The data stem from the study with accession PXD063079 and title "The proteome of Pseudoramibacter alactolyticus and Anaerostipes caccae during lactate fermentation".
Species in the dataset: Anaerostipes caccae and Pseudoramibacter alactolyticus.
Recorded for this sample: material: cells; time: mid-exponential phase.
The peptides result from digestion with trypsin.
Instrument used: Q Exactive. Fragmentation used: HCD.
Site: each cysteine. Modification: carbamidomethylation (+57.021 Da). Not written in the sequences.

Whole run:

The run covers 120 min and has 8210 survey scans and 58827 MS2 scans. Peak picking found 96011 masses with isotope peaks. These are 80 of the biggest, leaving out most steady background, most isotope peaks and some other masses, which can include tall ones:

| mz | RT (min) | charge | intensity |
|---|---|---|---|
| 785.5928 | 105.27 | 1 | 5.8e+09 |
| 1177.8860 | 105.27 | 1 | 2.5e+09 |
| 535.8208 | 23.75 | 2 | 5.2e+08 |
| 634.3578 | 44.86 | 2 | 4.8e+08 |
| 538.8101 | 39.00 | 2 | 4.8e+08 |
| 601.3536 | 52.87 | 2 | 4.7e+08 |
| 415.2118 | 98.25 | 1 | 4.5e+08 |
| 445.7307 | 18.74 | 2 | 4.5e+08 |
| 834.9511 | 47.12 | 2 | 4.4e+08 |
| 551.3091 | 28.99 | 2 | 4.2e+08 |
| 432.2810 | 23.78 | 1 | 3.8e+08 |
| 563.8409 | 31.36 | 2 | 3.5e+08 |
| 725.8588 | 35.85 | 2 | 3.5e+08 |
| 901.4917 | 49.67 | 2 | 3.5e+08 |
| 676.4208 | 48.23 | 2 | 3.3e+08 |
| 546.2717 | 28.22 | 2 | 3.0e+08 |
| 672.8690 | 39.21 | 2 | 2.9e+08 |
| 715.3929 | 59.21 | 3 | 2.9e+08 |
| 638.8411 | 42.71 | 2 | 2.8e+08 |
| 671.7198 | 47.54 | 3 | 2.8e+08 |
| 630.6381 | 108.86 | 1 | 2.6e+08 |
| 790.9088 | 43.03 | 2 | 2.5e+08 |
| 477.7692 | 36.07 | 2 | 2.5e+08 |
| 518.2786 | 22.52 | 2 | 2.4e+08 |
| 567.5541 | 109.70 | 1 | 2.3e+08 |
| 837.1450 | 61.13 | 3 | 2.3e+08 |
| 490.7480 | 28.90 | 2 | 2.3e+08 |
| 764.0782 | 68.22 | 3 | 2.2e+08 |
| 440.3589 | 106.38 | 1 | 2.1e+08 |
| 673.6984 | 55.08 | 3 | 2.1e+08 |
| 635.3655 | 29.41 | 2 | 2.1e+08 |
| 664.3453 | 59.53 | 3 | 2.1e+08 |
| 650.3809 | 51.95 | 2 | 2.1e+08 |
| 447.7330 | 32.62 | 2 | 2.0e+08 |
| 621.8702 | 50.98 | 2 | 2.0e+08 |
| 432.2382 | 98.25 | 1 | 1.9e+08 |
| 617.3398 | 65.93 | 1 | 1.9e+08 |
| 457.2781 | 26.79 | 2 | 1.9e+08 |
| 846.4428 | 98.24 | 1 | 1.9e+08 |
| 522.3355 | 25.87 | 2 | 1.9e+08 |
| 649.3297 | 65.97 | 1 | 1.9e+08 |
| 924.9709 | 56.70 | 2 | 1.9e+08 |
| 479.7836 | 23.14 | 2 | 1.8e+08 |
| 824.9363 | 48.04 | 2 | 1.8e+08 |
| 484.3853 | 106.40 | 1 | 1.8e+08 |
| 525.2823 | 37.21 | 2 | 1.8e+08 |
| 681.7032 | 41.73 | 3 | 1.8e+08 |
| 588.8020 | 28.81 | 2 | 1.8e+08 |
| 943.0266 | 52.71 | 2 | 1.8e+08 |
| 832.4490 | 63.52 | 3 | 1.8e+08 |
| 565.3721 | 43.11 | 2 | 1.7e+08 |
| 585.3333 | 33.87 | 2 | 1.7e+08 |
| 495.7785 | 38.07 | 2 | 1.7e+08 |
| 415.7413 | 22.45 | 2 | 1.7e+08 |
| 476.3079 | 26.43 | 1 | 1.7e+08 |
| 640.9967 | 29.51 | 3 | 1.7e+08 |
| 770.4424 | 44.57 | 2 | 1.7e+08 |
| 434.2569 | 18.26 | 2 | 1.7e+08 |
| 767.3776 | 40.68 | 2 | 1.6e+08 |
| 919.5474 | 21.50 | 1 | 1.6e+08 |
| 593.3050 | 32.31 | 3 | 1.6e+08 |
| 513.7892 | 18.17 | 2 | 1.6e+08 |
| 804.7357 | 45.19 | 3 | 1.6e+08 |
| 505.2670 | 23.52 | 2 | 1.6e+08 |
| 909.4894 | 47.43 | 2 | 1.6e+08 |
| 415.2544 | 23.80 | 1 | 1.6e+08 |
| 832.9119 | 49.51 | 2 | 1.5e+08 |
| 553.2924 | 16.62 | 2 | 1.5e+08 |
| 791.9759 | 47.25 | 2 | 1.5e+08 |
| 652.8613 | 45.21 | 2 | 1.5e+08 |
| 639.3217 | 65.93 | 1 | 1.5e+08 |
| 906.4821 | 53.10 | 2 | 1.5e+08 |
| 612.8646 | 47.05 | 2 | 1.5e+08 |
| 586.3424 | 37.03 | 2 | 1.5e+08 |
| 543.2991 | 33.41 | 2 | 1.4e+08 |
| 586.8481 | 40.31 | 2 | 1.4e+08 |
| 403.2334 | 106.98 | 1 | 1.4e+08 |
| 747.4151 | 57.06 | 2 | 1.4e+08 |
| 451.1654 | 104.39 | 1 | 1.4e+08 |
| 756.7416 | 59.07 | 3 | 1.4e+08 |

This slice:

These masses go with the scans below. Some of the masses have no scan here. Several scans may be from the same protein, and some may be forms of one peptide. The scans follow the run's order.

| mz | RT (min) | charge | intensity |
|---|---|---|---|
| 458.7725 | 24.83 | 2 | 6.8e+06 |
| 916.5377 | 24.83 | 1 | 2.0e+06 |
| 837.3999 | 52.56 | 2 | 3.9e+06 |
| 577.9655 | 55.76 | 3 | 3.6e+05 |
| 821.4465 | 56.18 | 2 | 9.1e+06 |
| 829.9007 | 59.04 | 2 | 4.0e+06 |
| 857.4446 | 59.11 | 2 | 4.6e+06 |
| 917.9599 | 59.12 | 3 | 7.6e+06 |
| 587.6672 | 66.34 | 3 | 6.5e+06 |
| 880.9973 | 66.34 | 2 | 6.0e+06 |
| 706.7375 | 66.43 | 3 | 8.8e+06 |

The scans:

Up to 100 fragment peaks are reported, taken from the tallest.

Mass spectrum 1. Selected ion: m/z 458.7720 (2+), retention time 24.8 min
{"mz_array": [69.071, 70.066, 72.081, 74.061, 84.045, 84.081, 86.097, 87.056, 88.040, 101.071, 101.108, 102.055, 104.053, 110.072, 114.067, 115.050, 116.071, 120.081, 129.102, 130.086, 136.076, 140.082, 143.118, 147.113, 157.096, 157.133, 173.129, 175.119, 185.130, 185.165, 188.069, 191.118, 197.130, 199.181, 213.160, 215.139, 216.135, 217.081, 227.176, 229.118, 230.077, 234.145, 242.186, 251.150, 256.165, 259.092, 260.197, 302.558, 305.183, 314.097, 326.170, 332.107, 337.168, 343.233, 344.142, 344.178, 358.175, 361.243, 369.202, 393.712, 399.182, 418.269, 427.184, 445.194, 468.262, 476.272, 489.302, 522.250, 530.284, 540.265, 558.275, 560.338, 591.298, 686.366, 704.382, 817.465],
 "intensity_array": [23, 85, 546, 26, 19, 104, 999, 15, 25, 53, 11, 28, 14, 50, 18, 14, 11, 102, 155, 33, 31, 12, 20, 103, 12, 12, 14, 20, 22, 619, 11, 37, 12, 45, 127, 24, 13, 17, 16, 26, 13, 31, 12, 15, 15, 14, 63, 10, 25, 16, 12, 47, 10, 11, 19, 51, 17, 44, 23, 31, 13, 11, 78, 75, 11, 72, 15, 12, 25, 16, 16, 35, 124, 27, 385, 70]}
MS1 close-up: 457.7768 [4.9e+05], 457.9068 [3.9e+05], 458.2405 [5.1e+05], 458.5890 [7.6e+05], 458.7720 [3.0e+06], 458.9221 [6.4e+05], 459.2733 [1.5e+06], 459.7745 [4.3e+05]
Assignments: [(147.113, "y1 +K"), (260.197, "y2 +L"), (361.243, "y3 +T"), (476.272, "y4 +D"), (591.298, "y5 +D"), (704.382, "y6 +I"), (817.465, "y7 +I"), (213.160, "b2 +VI"), (129.102, "y1-H2O"), (130.086, "y1-NH3"), (242.186, "y2-H2O"), (343.233, "y3-H2O"), (686.366, "y6-H2O"), (344.178, "y6-NH3(2+)"), (185.165, "a2"), (197.130, "int. TL-H2O"), (199.181, "int. II-CO"), (215.139, "int. TL"), (217.081, "int. DT"), (227.176, "int. II"), (229.118, "int. ID"), (314.097, "int. DDT-H2O"), (332.107, "int. DDT"), (344.142, "int. IDD"), (445.194, "int. IDDT"), (72.081, "imm(V)"), (74.061, "imm(T)"), (84.081, "imm(K-NH3)"), (86.097, "imm(L/I)"), (88.040, "imm(D)"), (101.108, "imm(K)")]
Matches:
- VIIDDTLK - 99%

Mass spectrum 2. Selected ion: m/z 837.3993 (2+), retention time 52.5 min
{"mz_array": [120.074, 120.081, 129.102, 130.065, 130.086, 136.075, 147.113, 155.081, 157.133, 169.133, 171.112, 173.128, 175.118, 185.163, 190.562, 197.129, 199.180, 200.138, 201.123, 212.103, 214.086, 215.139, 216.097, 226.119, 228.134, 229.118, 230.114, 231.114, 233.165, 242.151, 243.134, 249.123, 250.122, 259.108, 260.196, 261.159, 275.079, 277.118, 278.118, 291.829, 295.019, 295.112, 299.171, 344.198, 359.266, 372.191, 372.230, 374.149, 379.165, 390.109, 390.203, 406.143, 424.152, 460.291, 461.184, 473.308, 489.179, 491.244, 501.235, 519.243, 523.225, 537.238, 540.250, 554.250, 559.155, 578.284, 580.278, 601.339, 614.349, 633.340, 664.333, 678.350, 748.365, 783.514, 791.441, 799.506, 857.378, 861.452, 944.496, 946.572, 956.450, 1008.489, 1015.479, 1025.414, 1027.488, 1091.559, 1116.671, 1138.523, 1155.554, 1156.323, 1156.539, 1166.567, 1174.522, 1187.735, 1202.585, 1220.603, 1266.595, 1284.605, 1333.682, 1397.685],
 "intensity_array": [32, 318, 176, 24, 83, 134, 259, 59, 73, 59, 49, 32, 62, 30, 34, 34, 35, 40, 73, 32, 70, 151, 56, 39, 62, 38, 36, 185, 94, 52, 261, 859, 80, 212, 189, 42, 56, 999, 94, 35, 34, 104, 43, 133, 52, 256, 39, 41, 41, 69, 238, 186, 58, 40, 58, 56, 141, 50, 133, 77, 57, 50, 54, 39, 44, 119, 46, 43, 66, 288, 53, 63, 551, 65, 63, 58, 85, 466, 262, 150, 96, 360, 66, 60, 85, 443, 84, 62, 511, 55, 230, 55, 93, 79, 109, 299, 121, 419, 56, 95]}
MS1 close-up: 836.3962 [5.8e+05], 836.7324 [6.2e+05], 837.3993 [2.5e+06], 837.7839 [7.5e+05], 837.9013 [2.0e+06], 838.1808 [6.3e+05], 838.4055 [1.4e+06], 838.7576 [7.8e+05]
Assignments: [(147.113, "y1 +K"), (260.196, "y2 +L"), (359.266, "y3 +V"), (473.308, "y4 +N"), (633.340, "y5 +C"), (748.365, "y6 +D"), (861.452, "y7 +I"), (1008.489, "y8 +M[Oxidation]"), (1155.554, "y9 +F"), (578.284, "y9(2+)"), (1284.605, "y10 +E"), (1397.685, "y11 +I"), (277.118, "b2 +EF"), (390.203, "b3 +I"), (519.243, "b4 +E"), (129.102, "y1-H2O"), (130.086, "y1-NH3"), (1091.559, "y9-CH4SO"), (1138.523, "y9-NH3"), (1220.603, "y10-CH4SO"), (1266.595, "y10-H2O"), (1333.682, "y11-CH4SO"), (259.108, "b2-H2O"), (372.191, "b3-H2O"), (501.235, "b4-H2O"), (249.123, "a2"), (201.123, "int. ID-CO"), (215.139, "int. IE-CO"), (229.118, "int. ID"), (233.165, "int. FI-CO"), (243.134, "int. IE"), (261.159, "int. FI"), (275.079, "int. CN"), (295.112, "int. FM[Oxidation]"), (374.149, "int. CNV"), (390.109, "int. DCN"), (406.143, "int. EFM[Oxidation]-H2O"), (424.152, "int. EFM[Oxidation]"), (489.179, "int. DCNV"), (523.225, "int. FM[Oxidation]ID"), (537.238, "int. IEFM[Oxidation]"), (120.081, "imm(F)")]
Matches:
- EFIEFM[Oxidation]IDCNVLK - 99%

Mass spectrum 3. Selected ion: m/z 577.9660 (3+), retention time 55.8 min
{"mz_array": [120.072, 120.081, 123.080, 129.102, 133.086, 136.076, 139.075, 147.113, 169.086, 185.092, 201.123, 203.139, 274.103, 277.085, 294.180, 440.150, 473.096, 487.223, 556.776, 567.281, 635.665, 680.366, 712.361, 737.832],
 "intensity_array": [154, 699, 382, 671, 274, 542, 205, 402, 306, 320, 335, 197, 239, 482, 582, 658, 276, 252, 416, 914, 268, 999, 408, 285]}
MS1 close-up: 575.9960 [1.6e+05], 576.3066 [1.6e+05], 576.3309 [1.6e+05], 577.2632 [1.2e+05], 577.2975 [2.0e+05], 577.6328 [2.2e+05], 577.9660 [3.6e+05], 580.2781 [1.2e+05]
Assignments: [(147.113, "y1 +K"), (294.180, "y2 +F"), (567.281, "y5 +SAD"), (680.366, "y6 +L"), (277.085, "b2 +M[Oxidation]E"), (440.150, "b3 +Y"), (129.102, "y1-H2O"), (185.092, "int. SP"), (201.123, "int. LS"), (274.103, "int. SAD"), (120.081, "imm(F)"), (136.076, "imm(Y)")]
Matches:
- M[Oxidation]EYILSPSILSADFK selected as M+2 - 90%

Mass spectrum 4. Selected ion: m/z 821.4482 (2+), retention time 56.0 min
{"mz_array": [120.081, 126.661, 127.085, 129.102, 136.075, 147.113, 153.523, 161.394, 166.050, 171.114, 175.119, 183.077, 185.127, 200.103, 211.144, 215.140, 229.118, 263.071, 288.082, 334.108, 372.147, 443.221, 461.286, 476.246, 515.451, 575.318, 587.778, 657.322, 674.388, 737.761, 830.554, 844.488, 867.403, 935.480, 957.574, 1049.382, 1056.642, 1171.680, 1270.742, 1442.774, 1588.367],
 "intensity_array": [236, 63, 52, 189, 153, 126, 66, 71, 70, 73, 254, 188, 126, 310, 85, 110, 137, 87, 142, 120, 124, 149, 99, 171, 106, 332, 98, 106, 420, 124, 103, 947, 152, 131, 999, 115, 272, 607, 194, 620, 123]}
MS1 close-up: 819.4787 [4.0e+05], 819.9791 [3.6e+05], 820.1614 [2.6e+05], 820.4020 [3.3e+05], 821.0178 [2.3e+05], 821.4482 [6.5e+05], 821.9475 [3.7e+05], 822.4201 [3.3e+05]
Assignments: [(175.119, "y1 +R"), (476.246, "y4 +SVD"), (575.318, "y5 +V"), (674.388, "y6 +V"), (844.488, "y8 +GL"), (957.574, "y9 +L"), (1056.642, "y10 +V"), (1171.680, "y11 +D"), (1270.742, "y12 +V"), (1442.774, "y14 +GD"), (200.103, "b2 +AQ"), (372.147, "b4 +GD"), (183.077, "b2-NH3"), (171.114, "int. LG")]
Matches:
- AQGDVDVLGLVVSVDR - 99%

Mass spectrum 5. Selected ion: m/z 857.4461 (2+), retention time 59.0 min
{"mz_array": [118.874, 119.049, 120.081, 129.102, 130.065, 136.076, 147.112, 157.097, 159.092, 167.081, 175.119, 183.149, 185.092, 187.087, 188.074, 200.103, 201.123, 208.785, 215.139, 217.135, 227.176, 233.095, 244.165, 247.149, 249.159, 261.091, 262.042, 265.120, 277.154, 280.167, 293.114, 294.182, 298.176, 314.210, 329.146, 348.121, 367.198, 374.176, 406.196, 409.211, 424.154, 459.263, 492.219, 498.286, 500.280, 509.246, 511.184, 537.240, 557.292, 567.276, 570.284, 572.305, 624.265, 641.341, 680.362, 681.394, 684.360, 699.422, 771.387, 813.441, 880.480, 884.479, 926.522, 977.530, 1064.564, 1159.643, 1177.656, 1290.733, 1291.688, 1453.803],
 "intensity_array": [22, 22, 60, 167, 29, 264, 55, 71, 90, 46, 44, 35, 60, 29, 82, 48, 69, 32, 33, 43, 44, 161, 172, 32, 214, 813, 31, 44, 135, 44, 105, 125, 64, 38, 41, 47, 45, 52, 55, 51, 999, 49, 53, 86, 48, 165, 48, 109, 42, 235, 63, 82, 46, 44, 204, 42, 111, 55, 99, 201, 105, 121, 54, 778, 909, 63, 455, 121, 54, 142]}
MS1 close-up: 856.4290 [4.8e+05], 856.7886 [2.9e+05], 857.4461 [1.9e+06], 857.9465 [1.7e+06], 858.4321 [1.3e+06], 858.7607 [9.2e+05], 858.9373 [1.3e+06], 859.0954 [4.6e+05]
Assignments: [(147.112, "y1 +K"), (294.182, "y2 +F"), (409.211, "y3 +D"), (567.276, "y5 +SA"), (680.362, "y6 +L"), (880.480, "y8 +SI"), (977.530, "y9 +P"), (1064.564, "y10 +S"), (1177.656, "y11 +L"), (1290.733, "y12 +I"), (1453.803, "y13 +Y"), (261.091, "b2 +ME"), (424.154, "b3 +Y"), (537.240, "b4 +I"), (129.102, "y1-H2O"), (277.154, "y2-NH3"), (1159.643, "y11-H2O"), (233.095, "a2"), (509.246, "a4"), (157.097, "int. SP-CO"), (167.081, "int. SP-H2O"), (185.092, "int. SP"), (201.123, "int. LS"), (227.176, "int. IL"), (265.120, "int. EY-CO"), (280.167, "int. LSP-H2O"), (293.114, "int. EY"), (298.176, "int. LSP"), (314.210, "int. ILS"), (406.196, "int. EYI"), (120.081, "imm(F)"), (136.076, "imm(Y)")]
Matches:
- MEYILSPSILSADFK - 99%

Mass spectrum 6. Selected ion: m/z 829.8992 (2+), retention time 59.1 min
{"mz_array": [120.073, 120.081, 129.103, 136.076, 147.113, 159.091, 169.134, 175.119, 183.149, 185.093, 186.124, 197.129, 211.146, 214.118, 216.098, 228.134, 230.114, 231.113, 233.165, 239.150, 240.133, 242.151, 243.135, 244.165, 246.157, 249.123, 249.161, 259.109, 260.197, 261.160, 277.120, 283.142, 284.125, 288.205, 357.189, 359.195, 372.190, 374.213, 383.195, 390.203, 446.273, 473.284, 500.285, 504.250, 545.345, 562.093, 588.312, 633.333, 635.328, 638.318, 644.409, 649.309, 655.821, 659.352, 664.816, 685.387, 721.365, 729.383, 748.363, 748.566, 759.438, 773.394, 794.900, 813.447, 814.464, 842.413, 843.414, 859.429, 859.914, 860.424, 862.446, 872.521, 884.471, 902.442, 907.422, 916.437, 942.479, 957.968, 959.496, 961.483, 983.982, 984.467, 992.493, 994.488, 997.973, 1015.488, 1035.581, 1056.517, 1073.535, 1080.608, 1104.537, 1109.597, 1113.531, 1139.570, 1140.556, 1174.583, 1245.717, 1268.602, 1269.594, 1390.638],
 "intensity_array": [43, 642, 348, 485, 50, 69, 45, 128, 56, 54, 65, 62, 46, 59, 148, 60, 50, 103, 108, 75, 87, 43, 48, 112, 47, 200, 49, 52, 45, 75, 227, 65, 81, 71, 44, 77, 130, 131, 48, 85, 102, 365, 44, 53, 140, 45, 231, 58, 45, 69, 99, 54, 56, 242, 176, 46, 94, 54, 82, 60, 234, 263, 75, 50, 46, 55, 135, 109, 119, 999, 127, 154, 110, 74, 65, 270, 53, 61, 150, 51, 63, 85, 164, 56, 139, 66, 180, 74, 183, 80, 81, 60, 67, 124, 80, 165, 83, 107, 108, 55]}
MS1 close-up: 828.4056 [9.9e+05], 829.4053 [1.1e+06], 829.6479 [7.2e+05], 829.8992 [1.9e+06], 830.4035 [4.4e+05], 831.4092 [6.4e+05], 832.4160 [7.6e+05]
Assignments: [(147.113, "y1 +K"), (260.197, "y2 +L"), (633.333, "y5 +CNV"), (748.363, "y6 +D"), (992.493, "y8 +MI"), (1139.570, "y9 +F"), (1268.602, "y10 +E"), (277.120, "b2 +EF"), (390.203, "b3 +I"), (129.103, "y1-H2O"), (259.109, "b2-H2O"), (372.190, "b3-H2O"), (249.123, "a2"), (120.081, "imm(F)")]
Matches:
- EFIEFMIDCNVLK selected as M+1 - 90%

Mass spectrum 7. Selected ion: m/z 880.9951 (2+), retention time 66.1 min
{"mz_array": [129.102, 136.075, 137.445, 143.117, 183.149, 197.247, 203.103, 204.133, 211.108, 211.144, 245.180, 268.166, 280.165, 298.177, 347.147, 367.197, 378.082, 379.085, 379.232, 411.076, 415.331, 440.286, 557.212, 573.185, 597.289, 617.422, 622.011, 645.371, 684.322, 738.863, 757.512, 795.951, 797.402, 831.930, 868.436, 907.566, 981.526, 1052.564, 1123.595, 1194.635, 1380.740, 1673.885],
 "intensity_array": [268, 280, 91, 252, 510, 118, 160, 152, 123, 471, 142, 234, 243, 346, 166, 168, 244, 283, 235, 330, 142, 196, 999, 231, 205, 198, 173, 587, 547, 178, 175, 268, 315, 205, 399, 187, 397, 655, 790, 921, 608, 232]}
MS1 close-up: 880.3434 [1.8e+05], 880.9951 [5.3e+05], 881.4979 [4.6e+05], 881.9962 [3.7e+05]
Assignments: [(204.133, "y2 +GK"), (367.197, "y3 +Y"), (597.289, "y5 +ET"), (684.322, "y6 +S"), (797.402, "y7 +I"), (868.436, "y8 +A"), (981.526, "y9 +I"), (1052.564, "y10 +A"), (1123.595, "y11 +A"), (1194.635, "y12 +A"), (1380.740, "y14 +SV"), (795.951, "y16(2+) +PL"), (268.166, "b3 +GIP"), (129.102, "y1-H2O"), (143.117, "a2"), (183.149, "int. IP-CO"), (211.144, "int. IP"), (280.165, "int. PLS-H2O"), (298.177, "int. PLS"), (136.075, "imm(Y)")]
Matches:
- GIPLSVAAAIAISETYGK - 99%

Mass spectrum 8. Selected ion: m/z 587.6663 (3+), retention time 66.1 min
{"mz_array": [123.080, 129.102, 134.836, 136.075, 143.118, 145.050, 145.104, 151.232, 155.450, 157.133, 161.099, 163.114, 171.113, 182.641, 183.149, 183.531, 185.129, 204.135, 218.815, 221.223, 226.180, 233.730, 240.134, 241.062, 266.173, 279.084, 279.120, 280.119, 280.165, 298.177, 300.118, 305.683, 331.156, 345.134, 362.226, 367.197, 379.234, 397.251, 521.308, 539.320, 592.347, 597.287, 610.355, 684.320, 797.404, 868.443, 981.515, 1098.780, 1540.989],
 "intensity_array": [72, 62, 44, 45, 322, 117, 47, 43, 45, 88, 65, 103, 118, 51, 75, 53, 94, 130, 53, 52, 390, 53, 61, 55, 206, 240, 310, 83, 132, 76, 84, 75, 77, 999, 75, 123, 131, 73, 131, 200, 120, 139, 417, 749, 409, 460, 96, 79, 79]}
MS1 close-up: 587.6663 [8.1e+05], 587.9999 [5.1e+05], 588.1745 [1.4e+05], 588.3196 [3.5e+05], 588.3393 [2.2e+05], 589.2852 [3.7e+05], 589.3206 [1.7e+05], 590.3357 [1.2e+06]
Same neutral mass as scan 7, in a different charge state and at about the same time. Recurring here: scan 7's y2, y3, y5, y6, y7 and y8.
Assignments: [(204.135, "y2 +GK"), (367.197, "y3 +Y"), (597.287, "y5 +ET"), (684.320, "y6 +S"), (797.404, "y7 +I"), (868.443, "y8 +A"), (171.113, "b2 +GI"), (129.102, "y1-H2O"), (143.118, "a2"), (280.165, "int. PLS-H2O"), (298.177, "int. PLS"), (539.320, "int. PLSVAA"), (136.075, "imm(Y)")]
Matches:
- GIPLSVAAAIAISETYGK - 80%
- GIPLSAVAAIAISETYGK - 10%

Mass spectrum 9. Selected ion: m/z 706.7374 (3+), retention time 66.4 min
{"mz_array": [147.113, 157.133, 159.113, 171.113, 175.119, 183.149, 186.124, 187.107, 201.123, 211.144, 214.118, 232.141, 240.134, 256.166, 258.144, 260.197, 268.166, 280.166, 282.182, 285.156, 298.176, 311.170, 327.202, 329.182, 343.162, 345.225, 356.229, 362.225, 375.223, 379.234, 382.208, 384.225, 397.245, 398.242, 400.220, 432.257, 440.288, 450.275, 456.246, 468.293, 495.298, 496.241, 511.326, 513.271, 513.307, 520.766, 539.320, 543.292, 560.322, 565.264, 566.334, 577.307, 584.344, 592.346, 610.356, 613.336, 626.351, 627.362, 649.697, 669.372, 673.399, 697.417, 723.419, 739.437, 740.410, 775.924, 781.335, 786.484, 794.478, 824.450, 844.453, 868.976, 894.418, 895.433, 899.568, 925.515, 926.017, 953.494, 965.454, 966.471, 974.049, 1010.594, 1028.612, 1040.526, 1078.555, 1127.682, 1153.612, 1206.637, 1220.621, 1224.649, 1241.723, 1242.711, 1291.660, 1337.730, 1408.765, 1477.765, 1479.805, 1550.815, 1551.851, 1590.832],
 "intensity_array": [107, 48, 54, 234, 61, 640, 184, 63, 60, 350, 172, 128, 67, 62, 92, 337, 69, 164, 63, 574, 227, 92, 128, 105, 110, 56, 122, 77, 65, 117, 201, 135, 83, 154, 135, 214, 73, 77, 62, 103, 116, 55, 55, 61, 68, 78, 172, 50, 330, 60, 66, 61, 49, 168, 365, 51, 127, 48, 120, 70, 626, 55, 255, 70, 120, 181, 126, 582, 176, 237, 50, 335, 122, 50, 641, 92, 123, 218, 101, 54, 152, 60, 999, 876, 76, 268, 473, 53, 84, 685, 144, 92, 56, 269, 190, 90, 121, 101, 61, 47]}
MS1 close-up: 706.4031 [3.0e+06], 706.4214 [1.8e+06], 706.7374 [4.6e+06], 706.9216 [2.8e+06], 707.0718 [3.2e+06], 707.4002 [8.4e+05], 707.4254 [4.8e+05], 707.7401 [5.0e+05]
Assignments: [(147.113, "y1 +K"), (260.197, "y2 +I"), (375.223, "y3 +D"), (824.450, "y7"), (953.494, "y8 +E"), (1040.526, "y9 +S"), (520.766, "y9(2+)"), (1153.612, "y10 +I"), (577.307, "y10(2+)"), (1224.649, "y11 +A"), (1337.730, "y12 +I"), (669.372, "y12(2+)"), (1408.765, "y13 +A"), (1479.805, "y14 +A"), (740.410, "y14(2+)"), (775.924, "y15(2+) +A"), (868.976, "y17(2+) +SV"), (925.515, "y18(2+) +L"), (974.049, "y19(2+) +P"), (649.697, "y19(3+)"), (171.113, "b2 +GI"), (268.166, "b3 +P"), (1206.637, "y11-H2O"), (450.275, "b5-H2O"), (214.118, "int. AAA"), (240.134, "int. SVA-H2O"), (256.166, "int. AAI"), (258.144, "int. SVA"), (280.166, "int. PLS-H2O"), (298.176, "int. PLS"), (327.202, "int. AAAI"), (329.182, "int. SVAA"), (397.245, "int. PLSV"), (539.320, "int. PLSVAA"), (926.017, "y18(2+) isotope")]
Matches:
- GIPLSVAAAIAISETYGKDIK selected as M+1 - 99%

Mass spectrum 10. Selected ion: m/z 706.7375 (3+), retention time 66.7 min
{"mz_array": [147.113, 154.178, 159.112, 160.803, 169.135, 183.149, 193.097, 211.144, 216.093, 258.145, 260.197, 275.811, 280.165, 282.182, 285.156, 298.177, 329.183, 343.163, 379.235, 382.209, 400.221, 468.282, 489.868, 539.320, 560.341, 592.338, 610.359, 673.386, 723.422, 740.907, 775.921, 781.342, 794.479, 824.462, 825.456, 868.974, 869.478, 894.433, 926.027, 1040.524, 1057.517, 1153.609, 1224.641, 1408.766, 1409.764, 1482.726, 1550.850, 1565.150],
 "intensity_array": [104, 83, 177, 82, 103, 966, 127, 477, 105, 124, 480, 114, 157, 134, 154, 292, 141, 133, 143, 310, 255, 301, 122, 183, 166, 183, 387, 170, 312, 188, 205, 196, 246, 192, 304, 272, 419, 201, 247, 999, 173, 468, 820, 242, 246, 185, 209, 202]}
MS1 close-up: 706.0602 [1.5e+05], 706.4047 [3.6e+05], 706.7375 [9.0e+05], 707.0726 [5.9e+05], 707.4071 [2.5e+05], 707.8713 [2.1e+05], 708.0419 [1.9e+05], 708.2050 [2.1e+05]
Assignments: [(147.113, "y1 +K"), (260.197, "y2 +I"), (560.341, "y5 +GKD"), (1040.524, "y9"), (1153.609, "y10 +I"), (1224.641, "y11 +A"), (1408.766, "y13 +AI"), (1550.850, "y15 +AA"), (775.921, "y15(2+)"), (825.456, "y16(2+) +V"), (868.974, "y17(2+) +S"), (468.282, "b5"), (258.145, "int. SVA"), (280.165, "int. PLS-H2O"), (298.177, "int. PLS"), (329.183, "int. SVAA"), (539.320, "int. PLSVAA"), (869.478, "y17(2+) isotope"), (1409.764, "y13 isotope")]
Matches:
- GIPLSVAAAIAISETYGKDIK selected as M+1 - 99%

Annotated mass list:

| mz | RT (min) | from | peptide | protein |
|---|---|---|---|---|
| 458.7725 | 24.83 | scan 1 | VIIDDTLK | pyrE |
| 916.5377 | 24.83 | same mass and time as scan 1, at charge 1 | VIIDDTLK | pyrE |
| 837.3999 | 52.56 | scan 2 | EFIEFM[Oxidation]IDCNVLK | pyrE |
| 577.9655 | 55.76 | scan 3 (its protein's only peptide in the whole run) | M[Oxidation]EYILSPSILSADFK selected as M+2 | rpe (rests on one peptide) |
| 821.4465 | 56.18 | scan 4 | AQGDVDVLGLVVSVDR | pyrE |
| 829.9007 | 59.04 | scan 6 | EFIEFMIDCNVLK selected as M+1 | pyrE |
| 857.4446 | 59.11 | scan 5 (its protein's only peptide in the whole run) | MEYILSPSILSADFK | rpe (rests on one peptide) |
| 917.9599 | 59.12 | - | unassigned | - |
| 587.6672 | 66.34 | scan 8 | GIPLSVAAAIAISETYGK (uncertain) | pyrE, if the peptide is right |
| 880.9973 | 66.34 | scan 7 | GIPLSVAAAIAISETYGK | pyrE |
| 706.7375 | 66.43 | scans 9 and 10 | GIPLSVAAAIAISETYGKDIK selected as M+1 | pyrE |

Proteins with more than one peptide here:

- Scans 1, 2, 4, 6, 7, 9 and 10: 5 peptides of Orotate phosphoribosyltransferase (pyrE, B0MGQ7, Anaerostipes caccae). These scans cover residues 8-20, 76-96, 146-161 and 205-212 of its 225 residues. Scan 8 may belong here too.